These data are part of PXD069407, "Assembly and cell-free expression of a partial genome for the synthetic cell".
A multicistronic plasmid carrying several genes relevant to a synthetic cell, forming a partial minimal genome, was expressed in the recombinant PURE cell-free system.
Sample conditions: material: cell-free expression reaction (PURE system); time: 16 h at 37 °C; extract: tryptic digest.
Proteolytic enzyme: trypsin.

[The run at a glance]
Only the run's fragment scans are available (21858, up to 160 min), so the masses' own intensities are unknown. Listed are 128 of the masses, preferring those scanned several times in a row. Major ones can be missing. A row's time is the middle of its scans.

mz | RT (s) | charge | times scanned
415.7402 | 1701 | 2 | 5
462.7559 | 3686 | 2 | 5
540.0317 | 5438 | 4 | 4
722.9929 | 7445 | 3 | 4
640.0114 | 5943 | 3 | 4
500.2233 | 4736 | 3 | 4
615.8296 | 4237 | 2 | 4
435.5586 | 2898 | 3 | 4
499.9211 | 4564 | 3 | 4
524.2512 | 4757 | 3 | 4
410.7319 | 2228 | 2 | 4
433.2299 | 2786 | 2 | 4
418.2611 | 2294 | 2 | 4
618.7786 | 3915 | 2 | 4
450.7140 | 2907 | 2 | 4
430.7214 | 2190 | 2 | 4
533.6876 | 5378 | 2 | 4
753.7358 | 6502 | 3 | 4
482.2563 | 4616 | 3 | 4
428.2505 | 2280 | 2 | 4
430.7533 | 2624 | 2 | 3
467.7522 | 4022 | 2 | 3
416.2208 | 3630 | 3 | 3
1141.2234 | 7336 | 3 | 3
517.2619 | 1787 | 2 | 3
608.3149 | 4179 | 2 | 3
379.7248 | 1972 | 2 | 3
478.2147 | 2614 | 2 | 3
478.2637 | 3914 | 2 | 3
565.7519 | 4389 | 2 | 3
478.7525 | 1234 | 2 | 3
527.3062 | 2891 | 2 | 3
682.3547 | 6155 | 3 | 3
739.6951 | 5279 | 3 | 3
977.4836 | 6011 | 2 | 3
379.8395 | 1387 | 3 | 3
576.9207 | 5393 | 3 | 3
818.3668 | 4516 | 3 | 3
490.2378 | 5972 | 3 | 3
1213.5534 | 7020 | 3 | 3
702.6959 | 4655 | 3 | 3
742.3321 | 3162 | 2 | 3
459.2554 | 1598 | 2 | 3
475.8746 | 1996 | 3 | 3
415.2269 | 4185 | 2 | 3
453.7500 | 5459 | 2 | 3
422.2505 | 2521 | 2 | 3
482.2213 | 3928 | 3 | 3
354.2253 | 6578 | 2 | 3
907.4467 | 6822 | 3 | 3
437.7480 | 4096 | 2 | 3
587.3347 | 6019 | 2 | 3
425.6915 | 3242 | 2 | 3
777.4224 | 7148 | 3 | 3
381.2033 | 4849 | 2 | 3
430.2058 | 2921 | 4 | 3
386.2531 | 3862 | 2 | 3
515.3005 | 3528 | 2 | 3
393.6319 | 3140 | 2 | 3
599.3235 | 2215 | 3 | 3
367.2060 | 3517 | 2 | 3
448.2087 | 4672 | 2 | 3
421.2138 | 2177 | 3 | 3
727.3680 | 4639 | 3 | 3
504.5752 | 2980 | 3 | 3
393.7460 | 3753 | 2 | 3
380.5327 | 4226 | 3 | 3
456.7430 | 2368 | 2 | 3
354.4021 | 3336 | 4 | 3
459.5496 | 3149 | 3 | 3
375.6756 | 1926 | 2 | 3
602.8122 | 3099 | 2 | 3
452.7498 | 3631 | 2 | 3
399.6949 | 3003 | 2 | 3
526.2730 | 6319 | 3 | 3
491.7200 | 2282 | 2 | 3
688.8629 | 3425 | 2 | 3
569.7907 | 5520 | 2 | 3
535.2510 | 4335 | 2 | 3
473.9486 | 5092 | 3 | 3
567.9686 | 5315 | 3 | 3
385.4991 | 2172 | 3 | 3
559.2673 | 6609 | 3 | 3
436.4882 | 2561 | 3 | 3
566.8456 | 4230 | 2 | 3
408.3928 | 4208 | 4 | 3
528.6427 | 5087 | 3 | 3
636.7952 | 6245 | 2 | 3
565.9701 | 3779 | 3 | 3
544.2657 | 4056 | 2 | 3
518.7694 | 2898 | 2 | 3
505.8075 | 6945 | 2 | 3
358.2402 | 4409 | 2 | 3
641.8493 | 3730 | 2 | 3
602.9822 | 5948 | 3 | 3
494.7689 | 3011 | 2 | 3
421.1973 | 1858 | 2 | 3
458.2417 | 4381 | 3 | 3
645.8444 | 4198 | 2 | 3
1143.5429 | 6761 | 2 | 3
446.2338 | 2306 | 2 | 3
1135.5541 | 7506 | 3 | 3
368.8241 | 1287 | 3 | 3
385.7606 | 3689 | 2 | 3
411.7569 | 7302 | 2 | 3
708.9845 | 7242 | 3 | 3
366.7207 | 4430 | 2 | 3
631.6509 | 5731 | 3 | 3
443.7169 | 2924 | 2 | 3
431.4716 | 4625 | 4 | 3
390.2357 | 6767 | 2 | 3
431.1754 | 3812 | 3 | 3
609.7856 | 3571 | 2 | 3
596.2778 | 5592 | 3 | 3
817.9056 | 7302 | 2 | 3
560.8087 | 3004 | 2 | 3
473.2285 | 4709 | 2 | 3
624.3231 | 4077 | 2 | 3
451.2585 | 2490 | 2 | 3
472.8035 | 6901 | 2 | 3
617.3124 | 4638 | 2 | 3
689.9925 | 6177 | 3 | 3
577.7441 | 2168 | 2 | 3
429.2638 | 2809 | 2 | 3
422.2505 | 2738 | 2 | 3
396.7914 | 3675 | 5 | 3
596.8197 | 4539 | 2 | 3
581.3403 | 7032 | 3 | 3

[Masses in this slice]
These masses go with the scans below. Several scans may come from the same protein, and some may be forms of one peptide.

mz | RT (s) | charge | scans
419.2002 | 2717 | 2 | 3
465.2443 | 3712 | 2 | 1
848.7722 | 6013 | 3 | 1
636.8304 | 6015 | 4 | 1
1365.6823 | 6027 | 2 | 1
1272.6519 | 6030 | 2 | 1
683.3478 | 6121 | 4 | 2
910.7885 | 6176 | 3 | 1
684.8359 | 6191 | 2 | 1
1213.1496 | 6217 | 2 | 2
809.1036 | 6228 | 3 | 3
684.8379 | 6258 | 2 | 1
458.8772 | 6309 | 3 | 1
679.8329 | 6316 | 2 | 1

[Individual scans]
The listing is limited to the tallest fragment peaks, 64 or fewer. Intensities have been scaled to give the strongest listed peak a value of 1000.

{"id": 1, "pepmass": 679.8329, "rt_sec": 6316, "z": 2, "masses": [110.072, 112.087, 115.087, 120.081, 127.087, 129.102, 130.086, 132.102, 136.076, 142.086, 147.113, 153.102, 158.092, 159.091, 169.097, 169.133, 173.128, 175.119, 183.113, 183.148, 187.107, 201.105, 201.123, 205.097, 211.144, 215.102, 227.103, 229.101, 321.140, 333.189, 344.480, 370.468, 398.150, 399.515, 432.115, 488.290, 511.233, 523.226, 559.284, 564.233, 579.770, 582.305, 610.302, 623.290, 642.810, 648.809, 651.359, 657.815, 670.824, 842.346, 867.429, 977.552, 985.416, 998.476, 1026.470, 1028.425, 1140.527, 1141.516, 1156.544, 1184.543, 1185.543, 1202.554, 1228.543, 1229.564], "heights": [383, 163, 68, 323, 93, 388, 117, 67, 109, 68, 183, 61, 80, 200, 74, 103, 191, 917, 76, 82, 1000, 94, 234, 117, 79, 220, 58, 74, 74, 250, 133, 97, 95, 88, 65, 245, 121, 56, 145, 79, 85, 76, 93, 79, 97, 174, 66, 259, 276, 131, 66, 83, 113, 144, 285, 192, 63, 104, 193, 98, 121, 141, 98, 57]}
Sequence: ISIWMFPEGTR and a sodium ion in place of a proton (+21.982 Da), position not fixed by the fragments
Match confidence: 90%
Fragment ions:
112.087 → imm(R-NH3)
120.081 → imm(F)
158.092 → y1-NH3
159.091 → imm(W)
173.128 → a2
175.119 → y1
183.113 → b2-H2O
201.123 → b2
333.189 → y3
523.226 → y8++
564.233 → y5-NH3
579.770 → y9++
623.290 → y10++
670.824 → prec-H2O++
842.346 → y7-NH3
998.476 → a8
1026.470 → b8
1028.425 → y8-NH3
1140.527 → y9-H2O
1141.516 → y9-NH3
1156.544 → a10
1184.543 → b10
1185.543 → b10 isotope
1228.543 → y10-NH3

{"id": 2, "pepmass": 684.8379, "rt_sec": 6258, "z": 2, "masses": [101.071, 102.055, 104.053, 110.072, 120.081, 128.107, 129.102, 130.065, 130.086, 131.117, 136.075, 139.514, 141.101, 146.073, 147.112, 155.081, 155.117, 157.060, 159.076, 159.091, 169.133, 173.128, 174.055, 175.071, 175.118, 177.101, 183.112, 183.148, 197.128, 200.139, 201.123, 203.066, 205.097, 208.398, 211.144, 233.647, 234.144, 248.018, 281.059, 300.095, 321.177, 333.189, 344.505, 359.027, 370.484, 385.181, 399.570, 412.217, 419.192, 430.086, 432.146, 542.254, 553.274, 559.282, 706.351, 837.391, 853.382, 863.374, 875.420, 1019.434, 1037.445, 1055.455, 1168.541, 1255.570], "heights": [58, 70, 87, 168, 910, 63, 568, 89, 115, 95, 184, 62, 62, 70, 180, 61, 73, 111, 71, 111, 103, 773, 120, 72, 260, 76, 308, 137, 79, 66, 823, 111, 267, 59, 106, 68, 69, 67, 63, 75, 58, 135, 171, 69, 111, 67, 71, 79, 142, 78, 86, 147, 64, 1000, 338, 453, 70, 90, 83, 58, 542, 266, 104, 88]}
Relative to scan 1, this peptide measures about 10.01 Da heavier. Recurring here: scan 1's b2, y1 and y3.
Sequence: ISIW[+31.9898]MFPEGTR
Match confidence: 90%
Fragment ions:
102.055 → imm(E)
104.053 → imm(M)
120.081 → imm(F)
159.076 → GT internal
159.091 → imm(W)
173.128 → a2
175.118 → y1
183.112 → b2-H2O
201.123 → b2
333.189 → y3
419.192 → y7++
542.254 → y5-NH3
559.282 → y5
706.351 → y6
837.391 → y7
1037.445 → y8-H2O
1055.455 → y8
1168.541 → y9
1255.570 → y10

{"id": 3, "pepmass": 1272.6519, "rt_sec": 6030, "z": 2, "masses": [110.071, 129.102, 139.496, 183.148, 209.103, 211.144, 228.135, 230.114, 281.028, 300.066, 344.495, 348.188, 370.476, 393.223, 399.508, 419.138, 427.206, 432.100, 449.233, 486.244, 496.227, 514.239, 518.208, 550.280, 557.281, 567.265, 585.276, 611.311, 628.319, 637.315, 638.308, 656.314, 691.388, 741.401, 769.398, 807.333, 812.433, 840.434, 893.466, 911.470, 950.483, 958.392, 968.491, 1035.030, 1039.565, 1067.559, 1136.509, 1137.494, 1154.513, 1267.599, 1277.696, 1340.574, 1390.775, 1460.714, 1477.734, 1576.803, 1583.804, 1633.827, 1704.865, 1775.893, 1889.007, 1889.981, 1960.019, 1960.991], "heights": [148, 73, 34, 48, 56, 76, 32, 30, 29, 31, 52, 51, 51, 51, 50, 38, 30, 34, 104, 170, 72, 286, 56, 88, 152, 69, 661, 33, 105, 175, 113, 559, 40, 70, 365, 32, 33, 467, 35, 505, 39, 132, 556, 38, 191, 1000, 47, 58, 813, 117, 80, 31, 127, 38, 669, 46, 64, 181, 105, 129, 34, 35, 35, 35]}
Sequence: TGAFHAAIAAGVPIIPVC[+119.0041]VSTTSNK
Match confidence: 85%
Fragment ions:
110.071 → imm(H)
129.102 → y1-H2O
183.148 → PI-CO internal
209.103 → HA internal
211.144 → PI internal
228.135 → AGV internal
230.114 → b3
348.188 → y3
393.223 → HAAI internal
419.138 → PVC[+119.0041] internal
427.206 → AFHA internal
449.233 → y4
486.244 → a5
496.227 → b5-H2O
514.239 → b5
518.208 → PVC[+119.0041]V internal
550.280 → y5
557.281 → a6
567.265 → b6-H2O
585.276 → b6
628.319 → a7
637.315 → y6
638.308 → b7-H2O
656.314 → b7
741.401 → a8
769.398 → b8
812.433 → a9
840.434 → b9
893.466 → b10-H2O
911.470 → b10
950.483 → b11-H2O
958.392 → y8
968.491 → b11
1039.565 → a12
1067.559 → b12
1136.509 → y10-H2O
1137.494 → y10-NH3
1154.513 → y10
1267.599 → y11
1277.696 → b14
1390.775 → b15
1460.714 → y13-NH3
1477.734 → y13
1576.803 → y14
1633.827 → y15
1704.865 → y16
1775.893 → y17
1889.981 → b19-H2O
1960.019 → y19

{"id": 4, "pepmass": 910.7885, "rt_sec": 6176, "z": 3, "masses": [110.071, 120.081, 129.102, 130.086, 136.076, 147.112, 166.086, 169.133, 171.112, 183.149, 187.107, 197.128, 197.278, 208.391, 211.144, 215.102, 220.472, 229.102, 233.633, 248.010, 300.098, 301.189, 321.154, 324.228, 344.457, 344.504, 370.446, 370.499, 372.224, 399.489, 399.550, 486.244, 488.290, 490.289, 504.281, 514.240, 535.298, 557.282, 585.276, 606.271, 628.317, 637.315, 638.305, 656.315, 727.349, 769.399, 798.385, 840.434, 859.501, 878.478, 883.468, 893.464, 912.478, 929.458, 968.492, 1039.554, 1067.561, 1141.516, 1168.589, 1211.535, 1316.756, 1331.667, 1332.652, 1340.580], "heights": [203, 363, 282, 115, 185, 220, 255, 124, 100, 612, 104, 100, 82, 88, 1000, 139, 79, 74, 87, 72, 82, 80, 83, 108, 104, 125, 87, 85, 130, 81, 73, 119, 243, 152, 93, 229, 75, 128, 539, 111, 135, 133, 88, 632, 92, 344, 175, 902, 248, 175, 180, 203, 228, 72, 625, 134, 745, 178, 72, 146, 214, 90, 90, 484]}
Sequence: TGAFHAAIAAGVPIIPVC[+305.0682]VSTTSNK
Match confidence: 35%
Fragment ions:
110.071 → imm(H)
120.081 → imm(F)
129.102 → y1-H2O
130.086 → y1-NH3
147.112 → y1
166.086 → y3-NH3++
169.133 → VP-CO internal
183.149 → PI-CO internal
187.107 → VS internal
197.128 → VP internal
211.144 → PI internal
324.228 → PII internal
486.244 → a5
514.240 → b5
557.282 → a6
585.276 → b6
628.317 → a7
637.315 → y6
638.305 → b7-H2O
656.315 → b7
769.399 → b8
840.434 → b9
893.464 → b10-H2O
968.492 → b11
1067.561 → b12
1168.589 → y21-H2O++
1340.580 → y10

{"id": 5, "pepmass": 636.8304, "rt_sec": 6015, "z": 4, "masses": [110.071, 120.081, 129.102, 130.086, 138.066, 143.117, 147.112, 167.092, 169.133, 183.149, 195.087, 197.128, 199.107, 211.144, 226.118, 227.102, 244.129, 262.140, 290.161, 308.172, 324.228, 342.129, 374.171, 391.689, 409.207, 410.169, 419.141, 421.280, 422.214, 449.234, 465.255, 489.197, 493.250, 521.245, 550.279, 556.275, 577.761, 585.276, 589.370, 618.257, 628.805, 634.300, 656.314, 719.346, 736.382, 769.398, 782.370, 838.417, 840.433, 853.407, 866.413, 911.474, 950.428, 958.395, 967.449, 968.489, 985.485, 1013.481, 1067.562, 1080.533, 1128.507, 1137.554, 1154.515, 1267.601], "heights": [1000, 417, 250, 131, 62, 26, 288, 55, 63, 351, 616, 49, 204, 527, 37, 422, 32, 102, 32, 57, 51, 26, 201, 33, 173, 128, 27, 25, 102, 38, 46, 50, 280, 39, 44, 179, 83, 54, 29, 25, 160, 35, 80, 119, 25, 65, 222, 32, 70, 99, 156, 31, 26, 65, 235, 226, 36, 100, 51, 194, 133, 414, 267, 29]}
Same neutral mass as scan 3, in a different charge state and at about the same time. Shared peaks include scan 3's b10, b11, b12, y4, y5, y8, y10 and y11.
Sequence: TGAFHAAIAAGVPIIPVC[+119.0041]VSTTSNK
Match confidence: 90%
Fragment ions:
110.071 → imm(H)
120.081 → imm(F)
129.102 → y1-H2O
130.086 → y1-NH3
147.112 → y1
244.129 → y2-NH3
324.228 → PII internal
419.141 → PVC[+119.0041] internal
421.280 → PIIP internal
449.234 → y4
550.279 → y5
577.761 → y10++
585.276 → b6
634.300 → y11++
656.314 → b7
736.382 → y7
769.398 → b8
840.433 → b9
911.474 → b10
958.395 → y8
968.489 → b11
1067.562 → b12
1154.515 → y10
1267.601 → y11

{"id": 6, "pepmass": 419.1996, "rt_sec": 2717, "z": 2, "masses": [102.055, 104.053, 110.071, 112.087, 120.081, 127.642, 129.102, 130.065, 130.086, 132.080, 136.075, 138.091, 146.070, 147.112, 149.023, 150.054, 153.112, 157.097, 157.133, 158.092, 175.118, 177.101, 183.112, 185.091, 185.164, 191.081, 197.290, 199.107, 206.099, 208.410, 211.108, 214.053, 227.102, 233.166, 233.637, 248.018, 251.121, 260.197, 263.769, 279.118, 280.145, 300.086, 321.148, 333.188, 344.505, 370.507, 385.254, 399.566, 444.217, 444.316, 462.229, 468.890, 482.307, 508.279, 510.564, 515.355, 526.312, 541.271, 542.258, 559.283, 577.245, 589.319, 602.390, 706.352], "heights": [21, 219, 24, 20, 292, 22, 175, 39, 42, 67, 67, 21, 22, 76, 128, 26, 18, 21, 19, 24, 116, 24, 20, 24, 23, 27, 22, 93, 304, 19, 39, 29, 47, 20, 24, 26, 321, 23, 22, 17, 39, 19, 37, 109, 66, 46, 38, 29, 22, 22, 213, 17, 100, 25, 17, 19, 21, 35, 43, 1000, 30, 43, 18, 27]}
Compared with scan 2, the neutral mass is about 531.28 Da lighter. Shared peaks include that scan's y1, y3, y5 and y6.
Sequence: MFPEGTR
Match confidence: 99%
Fragment ions:
102.055 → imm(E)
104.053 → imm(M)
112.087 → imm(R-NH3)
120.081 → imm(F)
158.092 → y1-NH3
175.118 → y1
199.107 → PE-CO internal
227.102 → PE internal
251.121 → a2
279.118 → b2
280.145 → y5++
333.188 → y3
444.217 → y4-H2O
462.229 → y4
541.271 → y5-H2O
542.258 → y5-NH3
559.283 → y5
706.352 → y6

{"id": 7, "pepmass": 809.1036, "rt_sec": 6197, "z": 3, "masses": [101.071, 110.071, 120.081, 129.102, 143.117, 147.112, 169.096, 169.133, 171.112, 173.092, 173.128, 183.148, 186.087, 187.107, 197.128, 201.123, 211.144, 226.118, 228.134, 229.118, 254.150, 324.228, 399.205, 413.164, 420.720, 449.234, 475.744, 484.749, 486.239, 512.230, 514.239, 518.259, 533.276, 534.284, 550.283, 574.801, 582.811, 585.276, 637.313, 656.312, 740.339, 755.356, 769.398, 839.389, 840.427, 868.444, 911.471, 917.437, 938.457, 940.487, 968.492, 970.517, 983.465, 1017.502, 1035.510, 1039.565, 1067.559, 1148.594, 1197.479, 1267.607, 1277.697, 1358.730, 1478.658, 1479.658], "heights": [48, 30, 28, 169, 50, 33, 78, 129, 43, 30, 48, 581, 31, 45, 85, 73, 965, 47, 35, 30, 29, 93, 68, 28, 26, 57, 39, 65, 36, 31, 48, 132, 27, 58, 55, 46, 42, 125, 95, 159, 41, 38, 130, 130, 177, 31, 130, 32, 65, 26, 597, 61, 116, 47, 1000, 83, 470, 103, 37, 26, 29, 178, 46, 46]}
Compared with scan 3, this peptide measures about 119.00 Da lighter. The peaks in common include scan 3's b9, b10, b11, b12, b14, y4, y5 and y6. Shifted by that mass: scan 3's y8 to 839.389, y10 to 1035.510, y11 to 1148.594, y13 to 1358.730.
Sequence: TGAFHAAIAAGVPIIPVCVSTTSNK
Match confidence: 99%
Fragment ions:
110.071 → imm(H)
120.081 → imm(F)
129.102 → y1-H2O
147.112 → y1
169.096 → VS-H2O internal
169.133 → VP-CO internal
183.148 → PI-CO internal
187.107 → VS internal
197.128 → VP internal
211.144 → PI internal
228.134 → AGV internal
254.150 → GVP internal
324.228 → PII internal
399.205 → PVCV internal
420.720 → b9++
449.234 → y4
475.744 → b11-H2O++
484.749 → b11++
486.239 → PVCVS internal
514.239 → b5
518.259 → y10++
534.284 → b12++
550.283 → y5
574.801 → y11++
582.811 → b13++
585.276 → b6
637.313 → y6
656.312 → b7
769.398 → b8
839.389 → y8
840.427 → b9
911.471 → b10
938.457 → y9
968.492 → b11
1017.502 → y10-H2O
1035.510 → y10
1039.565 → b22++
1067.559 → b12
1148.594 → y11
1277.697 → b14
1358.730 → y13

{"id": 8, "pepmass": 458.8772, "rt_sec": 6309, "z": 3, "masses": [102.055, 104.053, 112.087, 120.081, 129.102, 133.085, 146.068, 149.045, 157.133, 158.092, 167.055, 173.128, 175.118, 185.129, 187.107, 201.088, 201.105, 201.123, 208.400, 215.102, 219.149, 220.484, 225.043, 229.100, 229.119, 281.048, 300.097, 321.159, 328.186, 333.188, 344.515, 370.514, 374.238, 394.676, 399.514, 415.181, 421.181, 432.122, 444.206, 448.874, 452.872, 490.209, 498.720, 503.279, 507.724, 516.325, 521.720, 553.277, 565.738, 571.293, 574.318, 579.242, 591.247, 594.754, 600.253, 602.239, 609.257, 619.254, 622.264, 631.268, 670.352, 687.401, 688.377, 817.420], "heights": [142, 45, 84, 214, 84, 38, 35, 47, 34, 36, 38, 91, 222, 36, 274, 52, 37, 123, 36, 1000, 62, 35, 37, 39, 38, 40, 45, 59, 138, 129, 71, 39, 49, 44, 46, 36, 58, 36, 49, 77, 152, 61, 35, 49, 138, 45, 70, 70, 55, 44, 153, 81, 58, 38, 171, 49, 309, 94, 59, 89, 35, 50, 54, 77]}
Sequence: none found

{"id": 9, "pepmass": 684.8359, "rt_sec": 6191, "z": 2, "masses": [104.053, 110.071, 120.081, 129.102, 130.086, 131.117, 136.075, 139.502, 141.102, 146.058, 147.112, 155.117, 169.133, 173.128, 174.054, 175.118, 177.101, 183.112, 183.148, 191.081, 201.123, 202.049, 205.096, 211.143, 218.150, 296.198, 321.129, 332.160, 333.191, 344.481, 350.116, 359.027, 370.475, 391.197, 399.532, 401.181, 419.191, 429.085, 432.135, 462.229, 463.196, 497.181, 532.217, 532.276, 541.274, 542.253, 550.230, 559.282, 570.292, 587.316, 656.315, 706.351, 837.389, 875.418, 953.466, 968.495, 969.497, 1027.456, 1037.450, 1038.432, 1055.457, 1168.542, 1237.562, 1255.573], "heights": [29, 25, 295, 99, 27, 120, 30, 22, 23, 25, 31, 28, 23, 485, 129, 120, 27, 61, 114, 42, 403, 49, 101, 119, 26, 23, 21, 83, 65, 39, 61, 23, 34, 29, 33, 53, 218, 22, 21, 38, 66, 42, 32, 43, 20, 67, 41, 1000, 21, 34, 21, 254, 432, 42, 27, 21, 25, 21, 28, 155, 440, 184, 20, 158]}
Same precursor as scan 2. The peaks in common include that scan's y1, y3, y5, y6, y7, y8, y9 and y10.
Sequence: ISIW[+31.9898]MFPEGTR
Match confidence: 90%
Fragment ions:
104.053 → imm(M)
120.081 → imm(F)
173.128 → a2
175.118 → y1
183.112 → b2-H2O
201.123 → b2
296.198 → b3-H2O
332.160 → IW[+31.9898] internal
333.191 → y3
350.116 → W[+31.9898]M internal
401.181 → SIW[+31.9898]-H2O internal
419.191 → SIW[+31.9898] internal
462.229 → y4
463.196 → IW[+31.9898]M internal
497.181 → W[+31.9898]MF internal
532.276 → b4
541.274 → y5-H2O
542.253 → y5-NH3
550.230 → SIW[+31.9898]M internal
559.282 → y5
706.351 → y6
837.389 → y7
1037.450 → y8-H2O
1038.432 → y8-NH3
1055.457 → y8
1168.542 → y9
1237.562 → y10-H2O
1255.573 → y10

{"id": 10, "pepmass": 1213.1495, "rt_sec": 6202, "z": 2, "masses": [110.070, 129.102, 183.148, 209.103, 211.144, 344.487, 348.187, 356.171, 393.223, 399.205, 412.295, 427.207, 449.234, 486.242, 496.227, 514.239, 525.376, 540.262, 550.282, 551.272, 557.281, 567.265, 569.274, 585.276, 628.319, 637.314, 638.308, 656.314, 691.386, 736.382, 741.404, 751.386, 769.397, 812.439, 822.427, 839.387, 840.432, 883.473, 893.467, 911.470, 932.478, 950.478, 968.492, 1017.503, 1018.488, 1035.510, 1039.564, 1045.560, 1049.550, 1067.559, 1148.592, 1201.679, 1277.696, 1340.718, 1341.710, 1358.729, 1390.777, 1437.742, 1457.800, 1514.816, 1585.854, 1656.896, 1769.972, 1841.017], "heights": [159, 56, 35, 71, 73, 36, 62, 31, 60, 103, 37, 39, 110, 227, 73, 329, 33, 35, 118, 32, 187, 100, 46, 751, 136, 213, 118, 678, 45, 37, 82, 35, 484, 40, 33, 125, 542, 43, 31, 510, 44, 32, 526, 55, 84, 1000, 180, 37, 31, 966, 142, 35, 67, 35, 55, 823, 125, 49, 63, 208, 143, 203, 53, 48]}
The same neutral mass as scan 7, in a different charge state and at about the same time. Recurring here: scan 7's b22++, y4, y5, y6, y8, y10, y11 and y13.
Sequence: TGAFHAAIAAGVPIIPVCVSTTSNK
Match confidence: 99%
Fragment ions:
110.070 → imm(H)
129.102 → y1-H2O
183.148 → PI-CO internal
209.103 → HA internal
211.144 → PI internal
348.187 → y3
356.171 → AFH internal
393.223 → HAAI internal
399.205 → PVCV internal
427.207 → AFHA internal
449.234 → y4
486.242 → a5
496.227 → b5-H2O
514.239 → b5
550.282 → y5
557.281 → a6
567.265 → b6-H2O
585.276 → b6
628.319 → a7
637.314 → y6
638.308 → b7-H2O
656.314 → b7
736.382 → y7
741.404 → a8
751.386 → b8-H2O
769.397 → b8
812.439 → a9
822.427 → b9-H2O
839.387 → y8
840.432 → b9
883.473 → a10
893.467 → b10-H2O
911.470 → b10
950.478 → b11-H2O
968.492 → b11
1017.503 → y10-H2O
1018.488 → y10-NH3
1035.510 → y10
1039.564 → b22++
1049.550 → b12-H2O
1067.559 → b12
1148.592 → y11
1277.696 → b14
1340.718 → y13-H2O
1341.710 → y13-NH3
1358.729 → y13
1390.777 → b15
1457.800 → y14
1514.816 → y15
1585.854 → y16
1656.896 → y17
1769.972 → y18
1841.017 → y19

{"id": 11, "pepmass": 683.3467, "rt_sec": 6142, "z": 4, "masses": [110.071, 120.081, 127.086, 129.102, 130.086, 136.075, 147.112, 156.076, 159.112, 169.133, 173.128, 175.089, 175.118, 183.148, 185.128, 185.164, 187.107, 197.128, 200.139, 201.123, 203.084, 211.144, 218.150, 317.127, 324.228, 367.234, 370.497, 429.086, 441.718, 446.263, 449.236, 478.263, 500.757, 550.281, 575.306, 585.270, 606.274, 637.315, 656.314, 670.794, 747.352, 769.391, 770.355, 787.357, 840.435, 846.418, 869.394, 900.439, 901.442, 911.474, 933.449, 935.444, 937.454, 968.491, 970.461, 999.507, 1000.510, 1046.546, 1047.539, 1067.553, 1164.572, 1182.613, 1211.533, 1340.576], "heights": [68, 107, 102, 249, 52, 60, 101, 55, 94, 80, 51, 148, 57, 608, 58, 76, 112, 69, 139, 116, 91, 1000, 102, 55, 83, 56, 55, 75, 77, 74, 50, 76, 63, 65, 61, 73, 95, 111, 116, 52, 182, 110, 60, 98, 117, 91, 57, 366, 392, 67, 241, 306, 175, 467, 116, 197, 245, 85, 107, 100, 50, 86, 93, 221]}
Compared with scan 7, the neutral mass is about 305.07 Da heavier. Shared peaks include scan 7's b9, b10, b11, b12, y1, y4, y5 and y6. Moved by the same mass, divided by the ion's charge: that scan's y10 to 1340.576, y10++ to 670.794.
Sequence: TGAFHAAIAAGVPIIPVC[+305.0682]VSTTSNK
Match confidence: 85%
Fragment ions:
110.071 → imm(H)
120.081 → imm(F)
129.102 → y1-H2O
130.086 → y1-NH3
147.112 → y1
324.228 → PII internal
367.234 → GVPI internal
449.236 → y4
550.281 → y5
585.270 → b6
637.315 → y6
656.314 → b7
670.794 → y10++
769.391 → b8
840.435 → b9
901.442 → y15-H2O++
911.474 → b10
937.454 → y16-NH3++
968.491 → b11
1047.539 → b19++
1067.553 → b12
1340.576 → y10

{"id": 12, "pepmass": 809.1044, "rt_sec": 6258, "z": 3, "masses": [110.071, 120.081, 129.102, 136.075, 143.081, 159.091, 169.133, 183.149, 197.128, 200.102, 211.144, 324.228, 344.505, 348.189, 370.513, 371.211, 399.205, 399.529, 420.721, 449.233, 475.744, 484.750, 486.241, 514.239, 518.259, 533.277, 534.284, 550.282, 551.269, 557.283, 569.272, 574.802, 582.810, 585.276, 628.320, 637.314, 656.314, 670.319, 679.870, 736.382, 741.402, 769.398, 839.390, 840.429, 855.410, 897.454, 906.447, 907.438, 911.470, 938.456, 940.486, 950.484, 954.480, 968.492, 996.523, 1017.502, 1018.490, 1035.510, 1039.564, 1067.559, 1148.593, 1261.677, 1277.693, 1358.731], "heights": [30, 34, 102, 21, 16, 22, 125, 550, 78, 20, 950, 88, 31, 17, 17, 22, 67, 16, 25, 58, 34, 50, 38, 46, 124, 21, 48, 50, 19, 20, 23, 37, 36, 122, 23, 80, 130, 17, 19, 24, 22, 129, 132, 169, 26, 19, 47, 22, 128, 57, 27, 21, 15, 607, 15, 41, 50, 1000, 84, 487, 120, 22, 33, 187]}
The same precursor as scan 7. Shared peaks include that scan's y6, y8, y9, y10, y10++, y11, y11++ and y13.
Sequence: TGAFHAAIAAGVPIIPVCVSTTSNK
Match confidence: 99%
Fragment ions:
110.071 → imm(H)
120.081 → imm(F)
129.102 → y1-H2O
143.081 → AA internal
169.133 → VP-CO internal
183.149 → PI-CO internal
197.128 → VP internal
200.102 → AAG internal
211.144 → PI internal
324.228 → PII internal
348.189 → y3
399.205 → PVCV internal
420.721 → b9++
449.233 → y4
475.744 → b11-H2O++
484.750 → b11++
486.241 → a5
514.239 → b5
518.259 → y10++
534.284 → b12++
550.282 → y5
557.283 → a6
574.802 → y11++
582.810 → b13++
585.276 → b6
628.320 → a7
637.314 → y6
656.314 → b7
679.870 → y13++
736.382 → y7
741.402 → a8
769.398 → b8
839.390 → y8
840.429 → b9
911.470 → b10
938.456 → y9
950.484 → b11-H2O
968.492 → b11
1017.502 → y10-H2O
1018.490 → y10-NH3
1035.510 → y10
1039.564 → b22++
1067.559 → b12
1148.593 → y11
1261.677 → y12
1277.693 → b14
1358.731 → y13

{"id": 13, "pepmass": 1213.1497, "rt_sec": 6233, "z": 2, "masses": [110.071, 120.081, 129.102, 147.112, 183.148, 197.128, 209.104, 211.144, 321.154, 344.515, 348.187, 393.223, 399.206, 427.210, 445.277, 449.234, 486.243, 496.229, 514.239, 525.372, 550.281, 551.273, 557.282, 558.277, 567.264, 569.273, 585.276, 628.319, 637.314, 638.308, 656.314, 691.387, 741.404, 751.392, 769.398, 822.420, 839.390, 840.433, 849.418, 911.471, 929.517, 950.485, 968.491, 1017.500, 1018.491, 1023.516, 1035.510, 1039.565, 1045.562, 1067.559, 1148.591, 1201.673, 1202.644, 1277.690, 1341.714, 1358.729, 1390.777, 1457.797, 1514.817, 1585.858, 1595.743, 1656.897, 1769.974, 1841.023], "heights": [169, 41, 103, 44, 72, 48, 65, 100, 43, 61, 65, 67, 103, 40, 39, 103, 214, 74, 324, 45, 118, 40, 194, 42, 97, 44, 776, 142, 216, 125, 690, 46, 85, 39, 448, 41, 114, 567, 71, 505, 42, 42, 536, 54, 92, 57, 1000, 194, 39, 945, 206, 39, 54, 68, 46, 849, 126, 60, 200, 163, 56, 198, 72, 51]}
The same precursor as scan 10. The peaks in common include scan 10's y11, y13, y14, y15, y16, y17, y18 and y19.
Sequence: TGAFHAAIAAGVPIIPVCVSTTSNK
Match confidence: 99%
Fragment ions:
110.071 → imm(H)
120.081 → imm(F)
129.102 → y1-H2O
147.112 → y1
183.148 → PI-CO internal
197.128 → VP internal
209.104 → HA internal
211.144 → PI internal
348.187 → y3
393.223 → HAAI internal
399.206 → PVCV internal
427.210 → AFHA internal
449.234 → y4
486.243 → a5
496.229 → b5-H2O
514.239 → b5
550.281 → y5
557.282 → a6
567.264 → b6-H2O
585.276 → b6
628.319 → a7
637.314 → y6
638.308 → b7-H2O
656.314 → b7
741.404 → a8
751.392 → b8-H2O
769.398 → b8
822.420 → b9-H2O
839.390 → y8
840.433 → b9
911.471 → b10
950.485 → b11-H2O
968.491 → b11
1017.500 → y10-H2O
1018.491 → y10-NH3
1035.510 → y10
1039.565 → a12
1067.559 → b12
1148.591 → y11
1277.690 → b14
1341.714 → y13-NH3
1358.729 → y13
1390.777 → b15
1457.797 → y14
1514.817 → y15
1585.858 → y16
1656.897 → y17
1769.974 → y18
1841.023 → y19

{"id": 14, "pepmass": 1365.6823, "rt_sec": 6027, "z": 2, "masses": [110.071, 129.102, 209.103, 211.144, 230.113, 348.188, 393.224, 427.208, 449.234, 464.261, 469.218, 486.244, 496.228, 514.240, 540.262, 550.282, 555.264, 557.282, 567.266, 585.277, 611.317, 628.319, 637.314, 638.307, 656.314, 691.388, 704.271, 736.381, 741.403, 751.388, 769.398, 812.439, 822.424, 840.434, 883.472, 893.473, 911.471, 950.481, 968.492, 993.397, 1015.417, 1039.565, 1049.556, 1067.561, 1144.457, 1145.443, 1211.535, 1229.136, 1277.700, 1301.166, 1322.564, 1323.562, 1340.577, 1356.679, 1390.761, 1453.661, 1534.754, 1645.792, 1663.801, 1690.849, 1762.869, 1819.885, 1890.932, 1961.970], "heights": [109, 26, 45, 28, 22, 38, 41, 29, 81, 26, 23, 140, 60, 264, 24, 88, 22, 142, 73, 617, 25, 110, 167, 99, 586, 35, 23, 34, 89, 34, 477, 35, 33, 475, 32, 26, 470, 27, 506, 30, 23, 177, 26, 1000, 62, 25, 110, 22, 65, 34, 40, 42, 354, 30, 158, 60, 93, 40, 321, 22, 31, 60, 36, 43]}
Same neutral mass as scan 11, at another charge, but 2 min earlier. The peaks in common include scan 11's b9, b10, b11, b12, y4, y5, y6 and y10.
Sequence: TGAFHAAIAAGVPIIPVC[+305.0682]VSTTSNK
Match confidence: 90%
Fragment ions:
110.071 → imm(H)
129.102 → y1-H2O
209.103 → HA internal
211.144 → PI internal
230.113 → b3
348.188 → y3
393.224 → HAAI internal
427.208 → AFHA internal
449.234 → y4
486.244 → a5
496.228 → b5-H2O
514.240 → b5
550.282 → y5
557.282 → a6
567.266 → b6-H2O
585.277 → b6
628.319 → a7
637.314 → y6
638.307 → b7-H2O
656.314 → b7
704.271 → PVC[+305.0682]V internal
736.381 → y7
741.403 → a8
751.388 → b8-H2O
769.398 → b8
812.439 → a9
822.424 → b9-H2O
840.434 → b9
883.472 → a10
911.471 → b10
950.481 → b11-H2O
968.492 → b11
1039.565 → a12
1049.556 → b12-H2O
1067.561 → b12
1144.457 → y8
1277.700 → b14
1322.564 → y10-H2O
1323.562 → y10-NH3
1340.577 → y10
1356.679 → prec-H2O++
1453.661 → y11
1645.792 → y13-H2O
1663.801 → y13
1762.869 → y14
1819.885 → y15
1890.932 → y16
1961.970 → y17

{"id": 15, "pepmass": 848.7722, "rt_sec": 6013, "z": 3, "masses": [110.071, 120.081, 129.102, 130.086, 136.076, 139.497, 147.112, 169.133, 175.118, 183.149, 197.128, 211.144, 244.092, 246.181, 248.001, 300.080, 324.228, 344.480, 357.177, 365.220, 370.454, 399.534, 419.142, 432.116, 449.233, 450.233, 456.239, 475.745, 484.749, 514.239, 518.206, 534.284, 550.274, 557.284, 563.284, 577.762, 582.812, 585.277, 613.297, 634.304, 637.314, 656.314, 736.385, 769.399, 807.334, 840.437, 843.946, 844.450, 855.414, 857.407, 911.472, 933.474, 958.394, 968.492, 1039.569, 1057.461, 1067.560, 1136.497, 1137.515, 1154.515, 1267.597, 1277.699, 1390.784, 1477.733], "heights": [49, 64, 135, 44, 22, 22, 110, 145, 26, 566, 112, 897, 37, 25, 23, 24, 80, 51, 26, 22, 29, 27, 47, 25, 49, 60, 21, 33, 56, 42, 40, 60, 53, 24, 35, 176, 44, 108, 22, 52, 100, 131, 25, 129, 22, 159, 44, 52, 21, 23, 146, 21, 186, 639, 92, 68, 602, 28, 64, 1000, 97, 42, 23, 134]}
Same neutral mass as scan 5, at another charge and at about the same time. The peaks in common include scan 5's y1, y4, y7, y8, y10, y10++, y11 and y11++.
Sequence: TGAFHAAIAAGVPIIPVC[+119.0041]VSTTSNK
Match confidence: 90%
Fragment ions:
110.071 → imm(H)
120.081 → imm(F)
129.102 → y1-H2O
130.086 → y1-NH3
147.112 → y1
169.133 → VP-CO internal
183.149 → PI-CO internal
197.128 → VP internal
211.144 → PI internal
324.228 → PII internal
419.142 → PVC[+119.0041] internal
449.233 → y4
456.239 → b10++
475.745 → b11-H2O++
484.749 → b11++
514.239 → b5
518.206 → PVC[+119.0041]V internal
534.284 → b12++
557.284 → a6
577.762 → y10++
582.812 → b13++
585.277 → b6
634.304 → y11++
637.314 → y6
656.314 → b7
736.385 → y7
769.399 → b8
840.437 → b9
911.472 → b10
958.394 → y8
968.492 → b11
1039.569 → a12
1057.461 → y9
1067.560 → b12
1136.497 → y10-H2O
1154.515 → y10
1267.597 → y11
1277.699 → b14
1390.784 → b15
1477.733 → y13

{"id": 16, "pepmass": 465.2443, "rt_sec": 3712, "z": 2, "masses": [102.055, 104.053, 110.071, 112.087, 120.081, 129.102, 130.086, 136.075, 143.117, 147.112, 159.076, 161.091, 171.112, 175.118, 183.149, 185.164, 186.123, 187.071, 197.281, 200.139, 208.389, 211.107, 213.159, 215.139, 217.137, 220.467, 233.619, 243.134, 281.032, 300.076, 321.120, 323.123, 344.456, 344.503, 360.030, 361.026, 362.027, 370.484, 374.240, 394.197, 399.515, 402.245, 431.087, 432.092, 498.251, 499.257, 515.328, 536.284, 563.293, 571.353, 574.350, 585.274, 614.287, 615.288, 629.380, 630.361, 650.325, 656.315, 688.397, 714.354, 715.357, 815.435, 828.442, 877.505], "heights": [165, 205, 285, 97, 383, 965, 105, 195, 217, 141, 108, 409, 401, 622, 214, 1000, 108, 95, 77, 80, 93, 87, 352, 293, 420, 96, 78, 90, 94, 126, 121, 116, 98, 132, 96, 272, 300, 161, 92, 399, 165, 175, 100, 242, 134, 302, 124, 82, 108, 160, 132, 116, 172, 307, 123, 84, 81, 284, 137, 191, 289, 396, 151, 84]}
Against scan 10, this peptide measures about 1495.81 Da lighter. Shared peaks include that scan's b6 and b7. Shifted by that mass: scan 10's y17 to 161.091 (y2 here).
Sequence: TGAFHAAIAA
Match confidence: 70%
Fragment ions:
110.071 → imm(H)
120.081 → imm(F)
159.076 → b2
161.091 → y2
585.274 → b6
656.315 → b7
828.442 → y9

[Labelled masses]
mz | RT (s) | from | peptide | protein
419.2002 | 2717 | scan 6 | MFPEGTR | plsC
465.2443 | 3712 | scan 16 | TGAFHAAIAA (uncertain) | plsC, if the peptide is right
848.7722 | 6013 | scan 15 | TGAFHAAIAAGVPIIPVC[+119.0041]VSTTSNK | plsC
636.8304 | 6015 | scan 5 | TGAFHAAIAAGVPIIPVC[+119.0041]VSTTSNK | plsC
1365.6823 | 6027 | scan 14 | TGAFHAAIAAGVPIIPVC[+305.0682]VSTTSNK | plsC
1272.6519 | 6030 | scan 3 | TGAFHAAIAAGVPIIPVC[+119.0041]VSTTSNK | plsC
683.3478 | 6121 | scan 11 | TGAFHAAIAAGVPIIPVC[+305.0682]VSTTSNK | plsC
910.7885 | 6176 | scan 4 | TGAFHAAIAAGVPIIPVC[+305.0682]VSTTSNK (only a guess) | plsC, if the peptide is right
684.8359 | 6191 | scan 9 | ISIW[+31.9898]MFPEGTR | plsC
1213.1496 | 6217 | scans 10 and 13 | TGAFHAAIAAGVPIIPVCVSTTSNK | plsC
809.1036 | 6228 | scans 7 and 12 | TGAFHAAIAAGVPIIPVCVSTTSNK | plsC
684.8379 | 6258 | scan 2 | ISIW[+31.9898]MFPEGTR | plsC
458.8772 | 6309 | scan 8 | unlabelled | -
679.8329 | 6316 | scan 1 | ISIWMFPEGTR with a sodium ion in place of a proton (+21.982 Da); the site is not settled | plsC

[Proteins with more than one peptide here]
- Scans 1, 2, 3, 5, 6, 7, 9, 10, 11, 12, 13, 14 and 15: 3 peptides of 1-acyl-sn-glycerol-3-phosphate acyltransferase (plsC, P26647, Escherichia coli). These scans cover residues 140-150 and 161-185 of its 245 residues. Scans 4 and 16 may belong here too.